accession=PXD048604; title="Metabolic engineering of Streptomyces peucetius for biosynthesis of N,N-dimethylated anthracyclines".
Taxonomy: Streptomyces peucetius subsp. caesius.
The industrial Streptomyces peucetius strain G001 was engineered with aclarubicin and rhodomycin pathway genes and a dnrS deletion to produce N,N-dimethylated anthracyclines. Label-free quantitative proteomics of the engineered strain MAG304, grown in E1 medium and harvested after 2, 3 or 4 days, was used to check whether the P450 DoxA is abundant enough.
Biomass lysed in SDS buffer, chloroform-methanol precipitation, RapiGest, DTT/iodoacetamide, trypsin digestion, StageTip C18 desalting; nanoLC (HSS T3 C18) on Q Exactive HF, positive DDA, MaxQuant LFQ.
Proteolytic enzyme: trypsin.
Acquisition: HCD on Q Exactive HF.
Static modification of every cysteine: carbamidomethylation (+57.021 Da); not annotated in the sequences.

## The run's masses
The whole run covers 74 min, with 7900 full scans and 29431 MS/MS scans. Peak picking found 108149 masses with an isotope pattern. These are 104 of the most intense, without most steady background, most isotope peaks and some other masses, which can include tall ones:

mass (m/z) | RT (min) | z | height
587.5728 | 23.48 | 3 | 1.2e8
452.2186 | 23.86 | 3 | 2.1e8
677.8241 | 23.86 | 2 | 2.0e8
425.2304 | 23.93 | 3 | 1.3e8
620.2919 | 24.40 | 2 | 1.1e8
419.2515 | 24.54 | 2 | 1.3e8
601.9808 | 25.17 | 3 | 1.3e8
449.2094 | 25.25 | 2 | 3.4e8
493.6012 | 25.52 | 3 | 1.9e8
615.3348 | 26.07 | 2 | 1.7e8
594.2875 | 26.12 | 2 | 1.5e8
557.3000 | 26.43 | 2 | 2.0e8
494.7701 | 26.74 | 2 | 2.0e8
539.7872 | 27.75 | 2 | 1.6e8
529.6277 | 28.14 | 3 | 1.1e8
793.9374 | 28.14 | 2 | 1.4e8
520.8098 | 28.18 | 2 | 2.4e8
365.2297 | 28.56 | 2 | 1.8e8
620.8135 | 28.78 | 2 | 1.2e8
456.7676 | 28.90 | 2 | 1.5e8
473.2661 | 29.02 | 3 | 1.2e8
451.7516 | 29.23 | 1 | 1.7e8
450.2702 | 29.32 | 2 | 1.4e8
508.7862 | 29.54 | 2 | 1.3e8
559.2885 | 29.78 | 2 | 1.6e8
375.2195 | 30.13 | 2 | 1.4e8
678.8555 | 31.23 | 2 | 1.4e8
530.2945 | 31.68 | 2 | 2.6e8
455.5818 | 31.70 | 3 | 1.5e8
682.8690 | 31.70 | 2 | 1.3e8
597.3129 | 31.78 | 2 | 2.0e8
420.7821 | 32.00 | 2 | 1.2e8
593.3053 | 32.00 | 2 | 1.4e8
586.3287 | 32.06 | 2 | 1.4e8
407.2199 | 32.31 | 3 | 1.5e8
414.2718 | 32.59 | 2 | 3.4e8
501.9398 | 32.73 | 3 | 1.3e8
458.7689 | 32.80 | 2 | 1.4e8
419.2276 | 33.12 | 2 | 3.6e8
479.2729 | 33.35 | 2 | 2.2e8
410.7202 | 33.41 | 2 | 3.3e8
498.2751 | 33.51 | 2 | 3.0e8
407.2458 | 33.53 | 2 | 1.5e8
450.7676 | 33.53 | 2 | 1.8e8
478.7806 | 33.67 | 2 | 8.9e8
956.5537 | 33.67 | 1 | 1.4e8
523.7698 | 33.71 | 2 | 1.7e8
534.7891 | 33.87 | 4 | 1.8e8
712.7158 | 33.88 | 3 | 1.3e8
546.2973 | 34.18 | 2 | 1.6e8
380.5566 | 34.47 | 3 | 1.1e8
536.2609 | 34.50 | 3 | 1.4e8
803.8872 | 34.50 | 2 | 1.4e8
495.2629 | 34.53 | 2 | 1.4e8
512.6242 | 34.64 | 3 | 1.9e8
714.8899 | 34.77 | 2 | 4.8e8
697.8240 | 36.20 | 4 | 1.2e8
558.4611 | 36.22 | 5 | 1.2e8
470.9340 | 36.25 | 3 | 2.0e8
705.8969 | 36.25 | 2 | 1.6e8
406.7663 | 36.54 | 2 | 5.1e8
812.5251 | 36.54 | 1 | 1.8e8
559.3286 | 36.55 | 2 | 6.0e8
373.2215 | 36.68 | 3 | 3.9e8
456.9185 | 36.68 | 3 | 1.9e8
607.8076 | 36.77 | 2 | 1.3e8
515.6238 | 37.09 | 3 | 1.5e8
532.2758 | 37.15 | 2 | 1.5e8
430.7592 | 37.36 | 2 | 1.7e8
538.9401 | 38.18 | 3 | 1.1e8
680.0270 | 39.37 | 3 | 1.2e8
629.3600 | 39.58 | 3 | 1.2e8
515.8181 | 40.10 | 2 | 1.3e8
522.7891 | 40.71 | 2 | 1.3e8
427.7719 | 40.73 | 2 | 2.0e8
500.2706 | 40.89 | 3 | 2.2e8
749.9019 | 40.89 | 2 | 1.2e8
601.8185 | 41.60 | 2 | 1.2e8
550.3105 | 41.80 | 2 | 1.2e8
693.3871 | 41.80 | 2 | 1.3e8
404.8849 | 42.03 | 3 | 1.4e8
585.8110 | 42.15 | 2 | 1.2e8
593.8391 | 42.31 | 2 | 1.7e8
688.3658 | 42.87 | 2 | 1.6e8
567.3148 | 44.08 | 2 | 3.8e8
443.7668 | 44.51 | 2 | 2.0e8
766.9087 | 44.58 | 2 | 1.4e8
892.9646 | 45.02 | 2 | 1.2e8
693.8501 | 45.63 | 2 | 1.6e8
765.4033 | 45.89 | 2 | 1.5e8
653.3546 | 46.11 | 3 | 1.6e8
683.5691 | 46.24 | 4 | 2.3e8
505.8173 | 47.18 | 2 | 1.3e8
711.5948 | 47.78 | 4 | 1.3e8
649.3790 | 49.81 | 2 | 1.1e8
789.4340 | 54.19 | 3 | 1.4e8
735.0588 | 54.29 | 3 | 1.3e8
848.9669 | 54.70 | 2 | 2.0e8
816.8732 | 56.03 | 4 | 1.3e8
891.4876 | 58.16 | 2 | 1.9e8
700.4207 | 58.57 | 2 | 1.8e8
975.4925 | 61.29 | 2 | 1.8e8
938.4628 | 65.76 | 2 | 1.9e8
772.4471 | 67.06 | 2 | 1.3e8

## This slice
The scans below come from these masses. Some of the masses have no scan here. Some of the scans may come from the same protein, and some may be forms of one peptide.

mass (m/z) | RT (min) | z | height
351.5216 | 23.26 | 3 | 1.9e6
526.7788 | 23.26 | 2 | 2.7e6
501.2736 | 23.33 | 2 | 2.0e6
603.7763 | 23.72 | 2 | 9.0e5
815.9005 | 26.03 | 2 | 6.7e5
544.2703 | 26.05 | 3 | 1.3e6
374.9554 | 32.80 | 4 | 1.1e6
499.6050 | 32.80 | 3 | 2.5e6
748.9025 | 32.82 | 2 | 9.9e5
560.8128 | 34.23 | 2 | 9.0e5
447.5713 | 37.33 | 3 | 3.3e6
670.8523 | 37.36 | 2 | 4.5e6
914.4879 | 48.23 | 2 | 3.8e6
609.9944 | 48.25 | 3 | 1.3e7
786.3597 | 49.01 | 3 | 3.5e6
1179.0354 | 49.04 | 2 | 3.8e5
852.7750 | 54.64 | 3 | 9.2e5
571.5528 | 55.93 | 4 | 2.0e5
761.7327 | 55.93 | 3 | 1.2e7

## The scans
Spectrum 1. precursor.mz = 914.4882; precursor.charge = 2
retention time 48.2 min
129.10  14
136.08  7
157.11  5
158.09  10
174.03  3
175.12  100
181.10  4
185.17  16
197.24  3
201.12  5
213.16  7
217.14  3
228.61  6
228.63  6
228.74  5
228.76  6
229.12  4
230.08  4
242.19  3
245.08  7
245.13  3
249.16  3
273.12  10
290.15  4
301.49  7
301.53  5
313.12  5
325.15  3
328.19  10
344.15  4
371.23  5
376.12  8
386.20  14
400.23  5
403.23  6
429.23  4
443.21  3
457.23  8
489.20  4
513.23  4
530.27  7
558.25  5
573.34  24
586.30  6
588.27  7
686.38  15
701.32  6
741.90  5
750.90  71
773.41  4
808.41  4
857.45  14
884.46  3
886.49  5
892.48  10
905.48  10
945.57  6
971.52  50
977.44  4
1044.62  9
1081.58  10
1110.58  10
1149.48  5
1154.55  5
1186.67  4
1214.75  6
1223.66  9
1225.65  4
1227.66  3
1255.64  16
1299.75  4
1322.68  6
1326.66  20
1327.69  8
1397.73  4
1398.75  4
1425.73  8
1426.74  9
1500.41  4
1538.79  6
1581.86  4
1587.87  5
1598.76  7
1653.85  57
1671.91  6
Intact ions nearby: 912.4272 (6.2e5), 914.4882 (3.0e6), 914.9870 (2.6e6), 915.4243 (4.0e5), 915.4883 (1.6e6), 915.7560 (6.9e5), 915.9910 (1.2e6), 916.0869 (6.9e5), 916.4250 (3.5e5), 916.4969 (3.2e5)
Rank 1: IVDEMLRPTAEAVLDR - 0.99
Ions assigned:
| m/z | ion |
|---|---|
| 175.12 | y1 |
| 750.90 | y13^2+ |
| 1653.85 | b15 |
| 971.52 | y9 |
| 573.34 | y5 |
| 1326.66 | b12 |
| 1255.64 | b11 |
| 185.17 | a2 |
| 686.38 | y12^2+ |
| 857.45 | b7 |
| 386.20 | y3-NH3 |
| 158.09 | y1-NH3 |
| 328.19 | b3 |
| 273.12 | y2-NH3 |
| 905.48 | prec-H2O^2+ |
| 1110.58 | y10-NH3 |
| 1223.66 | y11-NH3 |
| 457.23 | b4 |
| 1425.73 | b13 |
| 376.12 | int DEM |
| 245.08 | int DE |
| 588.27 | b5 |
| 213.16 | b2 |
| 403.23 | y3 |
| 201.12 | int LD-CO |
| 157.11 | y1-H2O |
| 489.20 | int DEML |
| 773.41 | y7 |
| 290.15 | y2 |
| 344.15 | int VDE |
| 808.41 | y14^2+ |
| 229.12 | int LD |
| 245.13 | int ML |
| 217.14 | int ML-CO |

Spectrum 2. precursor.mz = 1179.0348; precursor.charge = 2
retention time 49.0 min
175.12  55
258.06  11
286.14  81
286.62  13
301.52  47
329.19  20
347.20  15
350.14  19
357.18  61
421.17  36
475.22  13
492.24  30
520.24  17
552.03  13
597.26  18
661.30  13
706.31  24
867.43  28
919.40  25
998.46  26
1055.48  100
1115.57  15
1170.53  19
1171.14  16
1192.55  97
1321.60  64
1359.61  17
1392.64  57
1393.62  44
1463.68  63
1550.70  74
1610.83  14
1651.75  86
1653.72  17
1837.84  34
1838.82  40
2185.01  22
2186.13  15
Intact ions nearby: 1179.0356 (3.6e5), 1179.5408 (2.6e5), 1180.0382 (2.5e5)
Rank 1: AVDAYWTSAAEHGMNASTFTAR - 0.99
Protein: citrate synthase (unknown stereospecificity) (OGH68_15845, A0ABY6I728)
Ions assigned:
| m/z | ion |
|---|---|
| 1055.48 | y10 |
| 1192.55 | y11 |
| 1651.75 | y16 |
| 286.14 | b3 |
| 1550.70 | y15 |
| 1321.60 | y12 |
| 1463.68 | y14 |
| 357.18 | b4 |
| 1392.64 | y13 |
| 175.12 | y1 |
| 1837.84 | y17 |
| 492.24 | a5 |
| 867.43 | y8 |
| 998.46 | y9 |
| 919.40 | y17^2+ |
| 706.31 | b6 |
| 1170.53 | prec-NH3^2+ |
| 1359.61 | b13 |
| 520.24 | b5 |
| 347.20 | y3 |
| 661.30 | y12^2+ |

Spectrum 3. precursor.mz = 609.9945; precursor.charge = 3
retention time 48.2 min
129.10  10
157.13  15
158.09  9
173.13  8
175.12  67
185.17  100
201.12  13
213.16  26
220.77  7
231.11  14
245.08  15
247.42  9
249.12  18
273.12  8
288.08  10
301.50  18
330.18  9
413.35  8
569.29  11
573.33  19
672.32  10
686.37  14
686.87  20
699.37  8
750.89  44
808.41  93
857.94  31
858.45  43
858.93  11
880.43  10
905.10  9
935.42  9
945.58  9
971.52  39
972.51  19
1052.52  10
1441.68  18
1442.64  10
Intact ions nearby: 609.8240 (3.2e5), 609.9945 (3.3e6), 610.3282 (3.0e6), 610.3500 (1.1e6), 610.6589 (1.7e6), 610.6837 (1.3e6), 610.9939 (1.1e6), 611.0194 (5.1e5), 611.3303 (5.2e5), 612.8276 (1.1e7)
Same neutral mass as scan 1, at another charge and at about the same time. Recurring here: that scan's b2, y1, y5, y9, y12^2+, y13^2+ and y14^2+.
Rank 1: IVDEMLRPTAEAVLDR - 0.90
Ions assigned:
| m/z | ion |
|---|---|
| 185.17 | a2 |
| 808.41 | y14^2+ |
| 175.12 | y1 |
| 750.89 | y13^2+ |
| 858.45 | y15^2+ 13C |
| 971.52 | y9 |
| 857.94 | y15^2+ |
| 213.16 | b2 |
| 686.87 | y12^2+ 13C |
| 573.33 | y5 |
| 245.08 | int DE |
| 686.37 | y12^2+ |
| 569.29 | int PTAEAV |
| 158.09 | y1-NH3 |
| 273.12 | y2-NH3 |

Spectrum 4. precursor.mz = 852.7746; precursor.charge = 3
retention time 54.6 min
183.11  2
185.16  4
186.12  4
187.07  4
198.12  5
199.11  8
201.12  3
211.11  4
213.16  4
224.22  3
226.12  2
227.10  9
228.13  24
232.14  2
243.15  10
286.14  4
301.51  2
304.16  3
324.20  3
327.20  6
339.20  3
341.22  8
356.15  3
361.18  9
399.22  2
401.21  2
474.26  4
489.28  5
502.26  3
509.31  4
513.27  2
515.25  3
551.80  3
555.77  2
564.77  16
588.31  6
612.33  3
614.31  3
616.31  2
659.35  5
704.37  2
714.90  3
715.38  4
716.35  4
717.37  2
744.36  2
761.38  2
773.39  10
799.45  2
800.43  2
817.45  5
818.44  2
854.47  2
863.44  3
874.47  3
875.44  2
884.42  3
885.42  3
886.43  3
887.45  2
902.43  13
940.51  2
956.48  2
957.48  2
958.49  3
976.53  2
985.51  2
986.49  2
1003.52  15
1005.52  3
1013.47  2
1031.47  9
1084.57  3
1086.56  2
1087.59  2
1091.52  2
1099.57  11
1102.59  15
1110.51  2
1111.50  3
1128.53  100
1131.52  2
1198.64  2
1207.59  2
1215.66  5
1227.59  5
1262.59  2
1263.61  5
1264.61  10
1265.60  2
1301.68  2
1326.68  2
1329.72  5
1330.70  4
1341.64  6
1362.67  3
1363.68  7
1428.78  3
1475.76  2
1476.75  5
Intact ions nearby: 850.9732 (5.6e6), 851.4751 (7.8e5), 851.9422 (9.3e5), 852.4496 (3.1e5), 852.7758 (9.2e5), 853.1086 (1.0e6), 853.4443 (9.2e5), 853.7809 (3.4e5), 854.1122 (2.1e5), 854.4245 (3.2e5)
Rank 1: none found
Some peaks fit a peptide that may have been co-isolated: VQIVGDDLFVTNPER, 2+, precursor 851.45. Ions: b2 228.13, y2 304.16, b3 341.22, y3 401.21, y4 515.25, y5 616.31, b12 1301.68

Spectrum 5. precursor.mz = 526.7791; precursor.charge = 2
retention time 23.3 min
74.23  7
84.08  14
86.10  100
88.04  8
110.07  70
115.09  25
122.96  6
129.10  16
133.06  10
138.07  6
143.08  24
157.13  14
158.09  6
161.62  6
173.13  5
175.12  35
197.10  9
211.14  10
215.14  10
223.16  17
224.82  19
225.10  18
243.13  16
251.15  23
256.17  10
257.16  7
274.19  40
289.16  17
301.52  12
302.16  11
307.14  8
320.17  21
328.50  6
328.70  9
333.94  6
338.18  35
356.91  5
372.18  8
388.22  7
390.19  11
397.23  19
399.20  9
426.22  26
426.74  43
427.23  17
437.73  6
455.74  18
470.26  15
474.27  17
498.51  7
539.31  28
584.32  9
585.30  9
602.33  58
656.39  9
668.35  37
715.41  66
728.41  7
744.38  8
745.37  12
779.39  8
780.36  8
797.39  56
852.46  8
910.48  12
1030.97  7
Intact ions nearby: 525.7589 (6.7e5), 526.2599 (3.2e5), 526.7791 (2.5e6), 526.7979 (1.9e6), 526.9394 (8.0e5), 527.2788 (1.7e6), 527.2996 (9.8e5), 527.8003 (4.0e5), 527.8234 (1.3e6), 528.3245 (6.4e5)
Rank 1: AALEELHNR - 0.99
Protein: citrate synthase (unknown stereospecificity) (OGH68_15845, A0ABY6I728)
Ions assigned:
| m/z | ion |
|---|---|
| 86.10 | imm. L/I |
| 110.07 | imm. H |
| 797.39 | y6 |
| 668.35 | y5 |
| 175.12 | y1 |
| 539.31 | y4 |
| 426.22 | y3 |
| 115.09 | a2 |
| 143.08 | b2 |
| 251.15 | int LH |
| 455.74 | y7^2+ |
| 289.16 | y2 |
| 223.16 | int LH-CO |
| 243.13 | int LE |
| 910.48 | y7 |
| 390.19 | y6-H2O^2+ |
| 215.14 | int LE-CO |
| 256.17 | b3 |
| 399.20 | y6^2+ |
| 779.39 | y6-H2O |
| 780.36 | y6-NH3 |
| 372.18 | int LEE |
| 158.09 | y1-NH3 |
Looks chimeric with: LSHLQAEVR, 2+, precursor 526.80. Ions: y2 274.19, b3 338.18, y4 474.27, y5 602.33, y6 715.41

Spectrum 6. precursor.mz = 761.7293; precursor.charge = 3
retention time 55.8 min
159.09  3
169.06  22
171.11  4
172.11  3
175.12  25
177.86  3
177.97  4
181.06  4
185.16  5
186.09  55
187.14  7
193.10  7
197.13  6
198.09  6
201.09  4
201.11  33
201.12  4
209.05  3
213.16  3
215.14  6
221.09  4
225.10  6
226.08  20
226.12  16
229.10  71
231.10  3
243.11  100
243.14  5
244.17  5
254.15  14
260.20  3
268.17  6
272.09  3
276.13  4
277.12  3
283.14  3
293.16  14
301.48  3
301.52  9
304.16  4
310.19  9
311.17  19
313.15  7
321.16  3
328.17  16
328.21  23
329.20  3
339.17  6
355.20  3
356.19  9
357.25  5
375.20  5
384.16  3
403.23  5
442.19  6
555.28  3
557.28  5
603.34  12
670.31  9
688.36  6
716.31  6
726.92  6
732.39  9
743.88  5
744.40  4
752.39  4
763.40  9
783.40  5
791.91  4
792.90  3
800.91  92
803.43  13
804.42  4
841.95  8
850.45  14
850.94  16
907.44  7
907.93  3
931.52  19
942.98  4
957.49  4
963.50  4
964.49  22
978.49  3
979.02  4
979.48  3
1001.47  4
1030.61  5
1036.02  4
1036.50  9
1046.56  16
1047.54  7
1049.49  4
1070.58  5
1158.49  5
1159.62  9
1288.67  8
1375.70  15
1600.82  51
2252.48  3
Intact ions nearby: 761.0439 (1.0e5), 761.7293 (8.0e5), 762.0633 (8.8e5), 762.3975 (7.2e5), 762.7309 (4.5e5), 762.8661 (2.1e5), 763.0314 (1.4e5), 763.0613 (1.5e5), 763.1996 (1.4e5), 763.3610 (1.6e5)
Rank 1: GQGLPMVPQSEIDKAESIVER - 0.99
Protein: citrate synthase (unknown stereospecificity) (OGH68_15845, A0ABY6I728)
Ions assigned:
| m/z | ion |
|---|---|
| 243.11 | b3 |
| 800.91 | y14^2+ |
| 229.10 | int PM |
| 186.09 | b2 |
| 1600.82 | y14 |
| 201.11 | int PM-CO |
| 175.12 | y1 |
| 964.49 | y17^2+ |
| 169.06 | b2-NH3 |
| 226.08 | b3-NH3 |
| 931.52 | y8 |
| 1046.56 | y9 |
| 850.94 | y15^2+ 13C |
| 226.12 | int PQ |
| 1375.70 | y12 |
| 850.45 | y15^2+ |
| 803.43 | y7 |
| 603.34 | y5 |
| 356.19 | b4 |
| 732.39 | y6 |
| 670.31 | int PQSEID |
| 1288.67 | y11 |
| 313.15 | int PQS |
| 268.17 | int GLP |
| 225.10 | b3-H2O |
| 339.17 | b4-NH3 |
| 442.19 | int PQSE |
| 688.36 | y12^2+ |
| 197.13 | int VP |
| 403.23 | y3 |
| 743.88 | y13-NH3^2+ |
| 185.16 | int IV-CO |
| 171.11 | int GL |
| 752.39 | y13^2+ |
| 201.09 | int AE |
| 201.12 | int SI |
| 304.16 | y2 |
| 791.91 | y14-H2O^2+ |
| 555.28 | int PQSEI |
| 213.16 | int IV |

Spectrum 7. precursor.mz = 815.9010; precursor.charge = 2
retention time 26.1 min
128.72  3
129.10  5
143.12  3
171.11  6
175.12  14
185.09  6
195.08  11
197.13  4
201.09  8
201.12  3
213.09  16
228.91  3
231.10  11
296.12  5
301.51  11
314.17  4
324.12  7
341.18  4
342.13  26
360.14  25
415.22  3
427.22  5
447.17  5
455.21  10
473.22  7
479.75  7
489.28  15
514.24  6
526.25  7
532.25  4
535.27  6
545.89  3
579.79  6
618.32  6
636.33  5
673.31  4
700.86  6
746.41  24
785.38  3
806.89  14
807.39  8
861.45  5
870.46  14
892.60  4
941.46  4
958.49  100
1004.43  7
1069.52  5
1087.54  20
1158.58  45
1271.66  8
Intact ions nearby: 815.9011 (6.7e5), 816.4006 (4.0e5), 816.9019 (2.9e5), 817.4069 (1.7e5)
Rank 1: ETEIAEPDKEGGSLR - 0.99
Protein: citrate synthase (unknown stereospecificity) (OGH68_15845, A0ABY6I728)
Ions assigned:
| m/z | ion |
|---|---|
| 958.49 | y9 |
| 1158.58 | y11 |
| 342.13 | b3-H2O |
| 360.14 | b3 |
| 746.41 | y7 |
| 1087.54 | y10 |
| 213.09 | b2-H2O |
| 489.28 | y5 |
| 175.12 | y1 |
| 806.89 | prec-H2O^2+ |
| 231.10 | b2 |
| 455.21 | b4-H2O |
| 807.39 | prec-NH3^2+ |
| 1271.66 | y12 |
| 201.09 | int AE |
| 479.75 | y9^2+ |
| 526.25 | b5-H2O |
| 473.22 | b4 |
| 535.27 | y10-H2O^2+ |
| 618.32 | y6 |
| 700.86 | y13^2+ |
| 579.79 | y11^2+ |
| 1069.52 | y10-H2O |
| 861.45 | y8 |
| 636.33 | y12^2+ |
| 673.31 | b6 |
| 314.17 | int EIA |
| 941.46 | y9-NH3 |
| 341.18 | int PDK |
| 415.22 | y4-NH3 |
| 201.12 | int SL |

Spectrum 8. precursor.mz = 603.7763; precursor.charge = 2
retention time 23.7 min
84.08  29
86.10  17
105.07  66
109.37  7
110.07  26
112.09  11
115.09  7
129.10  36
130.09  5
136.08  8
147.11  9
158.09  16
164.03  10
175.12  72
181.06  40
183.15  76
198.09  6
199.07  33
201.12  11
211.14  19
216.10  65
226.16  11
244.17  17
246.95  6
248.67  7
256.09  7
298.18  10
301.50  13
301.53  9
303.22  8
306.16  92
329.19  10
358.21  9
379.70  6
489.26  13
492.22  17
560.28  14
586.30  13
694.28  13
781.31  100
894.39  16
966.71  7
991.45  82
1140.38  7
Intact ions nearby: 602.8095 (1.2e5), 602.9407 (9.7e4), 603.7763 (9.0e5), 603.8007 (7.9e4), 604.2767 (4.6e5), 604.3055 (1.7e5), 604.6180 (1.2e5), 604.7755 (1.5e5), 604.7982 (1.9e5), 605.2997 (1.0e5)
Rank 1: SQPISSDADMR - 0.99
Protein: Pyrimidine reductase family protein (OGH68_29355, A0ABY6IGW8)
Ions assigned:
| m/z | ion |
|---|---|
| 781.31 | y7 |
| 306.16 | y2 |
| 991.45 | y9 |
| 183.15 | int PI-CO |
| 175.12 | y1 |
| 216.10 | b2 |
| 199.07 | b2-NH3 |
| 211.14 | int PI |
| 492.22 | y4 |
| 86.10 | imm. L/I |
| 894.39 | y8 |
| 158.09 | y1-NH3 |
| 694.28 | y6 |
| 112.09 | imm. R-NH3 |
| 201.12 | int IS |
| 298.18 | int PIS |
| 198.09 | b2-H2O |

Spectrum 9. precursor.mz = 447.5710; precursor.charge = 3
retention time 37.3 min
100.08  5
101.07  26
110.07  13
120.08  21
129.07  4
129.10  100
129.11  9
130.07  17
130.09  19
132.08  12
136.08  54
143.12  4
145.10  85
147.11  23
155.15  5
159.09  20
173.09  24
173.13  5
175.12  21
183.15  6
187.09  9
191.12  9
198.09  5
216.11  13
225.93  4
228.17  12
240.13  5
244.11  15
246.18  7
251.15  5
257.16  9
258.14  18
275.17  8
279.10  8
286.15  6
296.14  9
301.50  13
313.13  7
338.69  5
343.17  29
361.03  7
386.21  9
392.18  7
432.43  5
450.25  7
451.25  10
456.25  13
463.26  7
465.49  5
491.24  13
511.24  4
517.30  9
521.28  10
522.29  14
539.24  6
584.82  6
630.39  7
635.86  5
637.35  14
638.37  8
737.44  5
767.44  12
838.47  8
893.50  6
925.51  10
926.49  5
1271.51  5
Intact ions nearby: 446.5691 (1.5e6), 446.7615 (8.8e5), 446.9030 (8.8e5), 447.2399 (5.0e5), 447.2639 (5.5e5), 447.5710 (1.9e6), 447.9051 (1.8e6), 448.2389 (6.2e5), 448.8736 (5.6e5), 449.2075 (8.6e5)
Rank 1: TAGWSAHILEQK - 0.99
Protein: citrate synthase (unknown stereospecificity) (OGH68_15845, A0ABY6I728)
Ions assigned:
| m/z | ion |
|---|---|
| 129.10 | y1-H2O |
| 145.10 | a2 |
| 101.07 | imm. Q |
| 173.09 | b2 |
| 147.11 | y1 |
| 159.09 | imm. W |
| 130.09 | y1-NH3 |
| 258.14 | y2-NH3 |
| 110.07 | imm. H |
| 767.44 | y6 |
| 925.51 | y8 |
| 257.16 | y2-H2O |
| 517.30 | y4 |
| 386.21 | y3-H2O |
| 296.14 | int SAH |
| 275.17 | y2 |
| 838.47 | y7 |
| 463.26 | y8^2+ |
| 630.39 | y5 |
| 584.82 | y10^2+ |

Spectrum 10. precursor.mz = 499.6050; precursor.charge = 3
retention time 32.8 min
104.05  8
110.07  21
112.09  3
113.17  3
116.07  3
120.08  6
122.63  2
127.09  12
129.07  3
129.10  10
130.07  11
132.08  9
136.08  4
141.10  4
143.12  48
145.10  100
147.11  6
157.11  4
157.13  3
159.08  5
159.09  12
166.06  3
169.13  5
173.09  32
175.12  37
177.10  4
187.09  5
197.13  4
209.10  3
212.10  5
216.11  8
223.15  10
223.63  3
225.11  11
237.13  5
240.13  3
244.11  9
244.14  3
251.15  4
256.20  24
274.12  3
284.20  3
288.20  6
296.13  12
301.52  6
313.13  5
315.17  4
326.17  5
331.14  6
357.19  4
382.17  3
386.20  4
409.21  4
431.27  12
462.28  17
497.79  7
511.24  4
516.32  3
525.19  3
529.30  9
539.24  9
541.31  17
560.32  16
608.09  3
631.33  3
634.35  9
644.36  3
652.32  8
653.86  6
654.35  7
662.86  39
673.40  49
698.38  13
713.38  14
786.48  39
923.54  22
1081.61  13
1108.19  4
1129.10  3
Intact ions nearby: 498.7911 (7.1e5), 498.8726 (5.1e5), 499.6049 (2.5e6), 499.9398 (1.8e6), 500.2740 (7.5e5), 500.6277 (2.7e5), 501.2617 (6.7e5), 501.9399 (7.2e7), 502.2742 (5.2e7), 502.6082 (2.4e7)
Compared with scan 9, this peptide measures about 156.10 Da heavier. Recurring here: that scan's b2. Shifted by that mass: that scan's y2 to 431.27 (y3 here), y4 to 673.40 (y5 here), y5 to 786.48 (y6 here), y6 to 923.54 (y7 here), y8 to 1081.61 (y9 here).
Rank 1: TAGWSAHILEQKR - 0.99
Protein: citrate synthase (unknown stereospecificity) (OGH68_15845, A0ABY6I728)
Ions assigned:
| m/z | ion |
|---|---|
| 145.10 | a2 |
| 673.40 | y5 |
| 786.48 | y6 |
| 662.86 | y11^2+ |
| 175.12 | y1 |
| 173.09 | b2 |
| 923.54 | y7 |
| 110.07 | imm. H |
| 541.31 | y9^2+ |
| 462.28 | y7^2+ |
| 560.32 | y4 |
| 698.38 | y12^2+ |
| 1081.61 | y9 |
| 296.13 | int SAH |
| 159.09 | imm. W |
| 431.27 | y3 |
| 223.15 | int HI-CO |
| 244.11 | int GW |
| 634.35 | y10^2+ |
| 216.11 | int GW-CO |
| 497.79 | y8^2+ |
| 654.35 | y11-NH3^2+ |
| 653.86 | y11-H2O^2+ |
| 331.14 | int GWS |
| 212.10 | b3-H2O |
| 313.13 | int GWS-H2O |
| 159.08 | int SA |
| 251.15 | int HI |
| 157.11 | y1-H2O |
| 386.20 | int EQK |
| 112.09 | imm. R-NH3 |
| 209.10 | int AH |
| 129.07 | int AG |
| 274.12 | int WS |

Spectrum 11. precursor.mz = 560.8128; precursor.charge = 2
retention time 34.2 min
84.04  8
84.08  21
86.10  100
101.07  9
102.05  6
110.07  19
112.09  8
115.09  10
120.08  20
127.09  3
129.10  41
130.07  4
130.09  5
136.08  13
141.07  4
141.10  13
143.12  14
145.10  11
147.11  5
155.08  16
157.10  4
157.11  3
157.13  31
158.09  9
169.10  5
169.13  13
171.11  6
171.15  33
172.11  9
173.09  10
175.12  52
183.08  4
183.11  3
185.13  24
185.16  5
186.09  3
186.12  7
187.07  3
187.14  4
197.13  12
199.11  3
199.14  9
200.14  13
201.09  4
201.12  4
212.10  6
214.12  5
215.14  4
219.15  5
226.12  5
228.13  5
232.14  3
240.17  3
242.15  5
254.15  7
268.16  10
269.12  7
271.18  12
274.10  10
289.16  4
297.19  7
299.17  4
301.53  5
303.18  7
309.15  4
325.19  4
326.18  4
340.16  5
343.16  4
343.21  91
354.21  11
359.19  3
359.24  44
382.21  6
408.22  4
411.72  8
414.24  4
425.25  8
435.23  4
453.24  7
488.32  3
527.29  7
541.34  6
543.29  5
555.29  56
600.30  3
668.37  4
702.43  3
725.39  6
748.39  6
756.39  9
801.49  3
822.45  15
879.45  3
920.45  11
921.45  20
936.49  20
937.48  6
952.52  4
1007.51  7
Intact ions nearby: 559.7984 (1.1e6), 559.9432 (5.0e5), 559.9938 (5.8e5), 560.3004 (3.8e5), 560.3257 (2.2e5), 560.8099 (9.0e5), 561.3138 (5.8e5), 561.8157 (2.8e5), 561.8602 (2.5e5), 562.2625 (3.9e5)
Rank 1: IAGGPGLPDPAR - 0.99
Protein: Pyrimidine reductase family protein (OGH68_29355, A0ABY6IGW8)
Ions assigned:
| m/z | ion |
|---|---|
| 86.10 | imm. L/I |
| 343.21 | y3 |
| 555.29 | y5 |
| 175.12 | y1 |
| 157.13 | a2 |
| 185.13 | b2 |
| 936.49 | y10 |
| 822.45 | y8 |
| 271.18 | a4 |
| 268.16 | int PGL |
| 158.09 | y1-NH3 |
| 425.25 | a6 |
| 112.09 | imm. R-NH3 |
| 411.72 | y8^2+ |
| 453.24 | b6 |
| 269.12 | int GGPG |
| 1007.51 | y11 |
| 212.10 | int GGP |
| 725.39 | y7 |
| 242.15 | b3 |
| 668.37 | y6 |
| 435.23 | b6-H2O |
| 326.18 | y3-NH3 |
| 325.19 | int GPGL |
| 299.17 | b4 |
| 879.45 | y9 |
| 157.11 | y1-H2O |
| 186.09 | int AGG |

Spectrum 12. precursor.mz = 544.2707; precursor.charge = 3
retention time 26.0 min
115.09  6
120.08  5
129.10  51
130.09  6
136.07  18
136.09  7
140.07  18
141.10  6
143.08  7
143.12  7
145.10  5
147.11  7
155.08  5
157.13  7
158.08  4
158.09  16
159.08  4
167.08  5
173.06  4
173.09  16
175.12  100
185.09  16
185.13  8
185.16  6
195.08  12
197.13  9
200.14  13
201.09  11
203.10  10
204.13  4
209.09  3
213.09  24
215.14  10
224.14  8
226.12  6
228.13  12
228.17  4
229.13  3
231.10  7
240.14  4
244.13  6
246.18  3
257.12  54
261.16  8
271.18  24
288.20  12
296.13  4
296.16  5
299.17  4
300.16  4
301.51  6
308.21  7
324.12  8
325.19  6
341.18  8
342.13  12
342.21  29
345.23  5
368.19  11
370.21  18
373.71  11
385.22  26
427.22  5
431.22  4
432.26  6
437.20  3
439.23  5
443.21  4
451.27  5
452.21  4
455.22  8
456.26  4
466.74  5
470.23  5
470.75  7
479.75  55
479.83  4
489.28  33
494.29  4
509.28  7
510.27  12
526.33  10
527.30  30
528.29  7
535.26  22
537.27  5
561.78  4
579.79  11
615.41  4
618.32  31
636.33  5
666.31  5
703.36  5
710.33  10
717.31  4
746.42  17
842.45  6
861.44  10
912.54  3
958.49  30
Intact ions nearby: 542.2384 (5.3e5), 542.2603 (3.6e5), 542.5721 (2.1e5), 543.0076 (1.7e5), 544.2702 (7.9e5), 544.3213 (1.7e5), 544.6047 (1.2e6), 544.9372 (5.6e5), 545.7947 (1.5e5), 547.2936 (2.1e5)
Same neutral mass as scan 7, at another charge and at about the same time. The peaks in common include that scan's y5, y6, y7, y8, y9, y9^2+, y11^2+ and y12^2+.
Rank 1: ETEIAEPDKEGGSLR - 0.99
Protein: citrate synthase (unknown stereospecificity) (OGH68_15845, A0ABY6I728)
Ions assigned:
| m/z | ion |
|---|---|
| 175.12 | y1 |
| 479.75 | y9^2+ |
| 489.28 | y5 |
| 618.32 | y6 |
| 958.49 | y9 |
| 213.09 | b2-H2O |
| 271.18 | y2-NH3 |
| 535.26 | y10-H2O^2+ |
| 746.42 | y7 |
| 158.09 | y1-NH3 |
| 288.20 | y2 |
| 579.79 | y11^2+ |
| 373.71 | y7^2+ |
| 861.44 | y8 |
| 203.10 | a2 |
| 341.18 | int PDK |
| 455.22 | b4-H2O |
| 470.75 | y9-H2O^2+ |
| 231.10 | b2 |
| 432.26 | y4 |
| 470.23 | int EPDK |
| 636.33 | y12^2+ |
| 431.22 | y8^2+ |
| 443.21 | int EIAE |

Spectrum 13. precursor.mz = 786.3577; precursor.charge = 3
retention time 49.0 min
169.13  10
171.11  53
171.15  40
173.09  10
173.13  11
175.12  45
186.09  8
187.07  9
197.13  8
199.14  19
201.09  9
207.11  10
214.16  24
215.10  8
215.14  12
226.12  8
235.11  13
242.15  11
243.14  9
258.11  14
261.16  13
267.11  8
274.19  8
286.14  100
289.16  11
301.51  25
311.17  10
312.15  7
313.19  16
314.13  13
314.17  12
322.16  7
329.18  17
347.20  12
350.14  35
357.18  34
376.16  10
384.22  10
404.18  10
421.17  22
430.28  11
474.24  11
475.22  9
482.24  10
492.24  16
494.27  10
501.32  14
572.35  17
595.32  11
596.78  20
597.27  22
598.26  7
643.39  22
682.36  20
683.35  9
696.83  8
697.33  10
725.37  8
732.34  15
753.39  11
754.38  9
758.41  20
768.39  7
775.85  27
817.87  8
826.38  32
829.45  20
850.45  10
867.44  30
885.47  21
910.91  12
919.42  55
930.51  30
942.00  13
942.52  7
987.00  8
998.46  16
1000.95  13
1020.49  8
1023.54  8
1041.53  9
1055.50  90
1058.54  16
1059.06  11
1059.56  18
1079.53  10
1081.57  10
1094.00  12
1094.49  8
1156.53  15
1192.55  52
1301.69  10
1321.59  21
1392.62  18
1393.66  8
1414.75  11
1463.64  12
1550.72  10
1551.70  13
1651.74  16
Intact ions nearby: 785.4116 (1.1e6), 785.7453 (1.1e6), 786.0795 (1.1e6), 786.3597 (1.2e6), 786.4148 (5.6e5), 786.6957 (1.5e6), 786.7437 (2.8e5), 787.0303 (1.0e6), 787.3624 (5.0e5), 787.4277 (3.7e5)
The same neutral mass as scan 2, in a different charge state and at about the same time. Recurring here: that scan's y9, y10, y11, y12, y13, y15, y16 and y17^2+.
Rank 1: AVDAYWTSAAEHGMNASTFTAR - 0.99
Protein: citrate synthase (unknown stereospecificity) (OGH68_15845, A0ABY6I728)
Ions assigned:
| m/z | ion |
|---|---|
| 286.14 | b3 |
| 1055.50 | y10 |
| 919.42 | y17^2+ |
| 171.11 | b2 |
| 1192.55 | y11 |
| 175.12 | y1 |
| 350.14 | int DAY |
| 357.18 | b4 |
| 826.38 | y16^2+ |
| 867.44 | y8 |
| 775.85 | y15^2+ |
| 597.27 | y11^2+ 13C |
| 1321.59 | y12 |
| 596.78 | y11^2+ |
| 682.36 | y6 |
| 1392.62 | y13 |
| 329.18 | a4 |
| 998.46 | y9 |
| 1651.74 | y16 |
| 732.34 | y14^2+ |
| 1000.95 | y18^2+ |
| 235.11 | int AY |
| 910.91 | y17-NH3^2+ |
| 1094.00 | y20^2+ |
| 347.20 | y3 |
| 1463.64 | y14 |
| 289.16 | y5-H2O^2+ |
| 753.39 | y7 |
| 595.32 | y5 |
| 207.11 | int AY-CO |
| 1550.72 | y15 |
| 173.09 | int TA |
| 494.27 | y4 |
| 697.33 | y13^2+ 13C |
| 187.07 | int DA |
| 201.09 | int AE |
| 215.10 | int VD |
| 696.83 | y13^2+ |
| 817.87 | y16-NH3^2+ |
| 186.09 | int NA |

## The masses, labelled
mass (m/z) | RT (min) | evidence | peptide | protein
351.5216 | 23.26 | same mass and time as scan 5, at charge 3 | AALEELHNR | citrate synthase (unknown stereospecificity) (A0ABY6I728)
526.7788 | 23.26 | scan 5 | AALEELHNR | citrate synthase (unknown stereospecificity) (A0ABY6I728)
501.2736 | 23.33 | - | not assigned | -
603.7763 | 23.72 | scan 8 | SQPISSDADMR | Pyrimidine reductase family protein (A0ABY6IGW8)
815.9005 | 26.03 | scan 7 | ETEIAEPDKEGGSLR | citrate synthase (unknown stereospecificity) (A0ABY6I728)
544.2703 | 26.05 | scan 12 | ETEIAEPDKEGGSLR | citrate synthase (unknown stereospecificity) (A0ABY6I728)
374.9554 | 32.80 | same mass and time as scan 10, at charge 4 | TAGWSAHILEQKR | citrate synthase (unknown stereospecificity) (A0ABY6I728)
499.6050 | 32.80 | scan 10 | TAGWSAHILEQKR | citrate synthase (unknown stereospecificity) (A0ABY6I728)
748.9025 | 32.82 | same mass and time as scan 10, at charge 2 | TAGWSAHILEQKR | citrate synthase (unknown stereospecificity) (A0ABY6I728)
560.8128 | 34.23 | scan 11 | IAGGPGLPDPAR | Pyrimidine reductase family protein (A0ABY6IGW8)
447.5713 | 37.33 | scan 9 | TAGWSAHILEQK | citrate synthase (unknown stereospecificity) (A0ABY6I728)
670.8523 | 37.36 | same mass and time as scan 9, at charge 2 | TAGWSAHILEQK | citrate synthase (unknown stereospecificity) (A0ABY6I728)
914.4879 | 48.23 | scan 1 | IVDEMLRPTAEAVLDR | -
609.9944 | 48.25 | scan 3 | IVDEMLRPTAEAVLDR | -
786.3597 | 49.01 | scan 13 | AVDAYWTSAAEHGMNASTFTAR | citrate synthase (unknown stereospecificity) (A0ABY6I728)
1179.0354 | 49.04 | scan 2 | AVDAYWTSAAEHGMNASTFTAR | citrate synthase (unknown stereospecificity) (A0ABY6I728)
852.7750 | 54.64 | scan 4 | not assigned | -
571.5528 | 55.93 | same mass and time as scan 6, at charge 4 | GQGLPMVPQSEIDKAESIVER | citrate synthase (unknown stereospecificity) (A0ABY6I728)
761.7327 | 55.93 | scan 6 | GQGLPMVPQSEIDKAESIVER | citrate synthase (unknown stereospecificity) (A0ABY6I728)

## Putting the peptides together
- Scans 2, 5, 6, 7, 9, 10, 12 and 13: 6 peptides of citrate synthase (unknown stereospecificity) (OGH68_15845, A0ABY6I728). These scans cover residues 15-29, 124-144, 160-181, 279-287 and 324-336 of its 366 residues.
- Scans 8 and 11: 2 peptides of Pyrimidine reductase family protein (OGH68_29355, A0ABY6IGW8). These scans cover residues 81-91 and 248-259 of its 279 residues.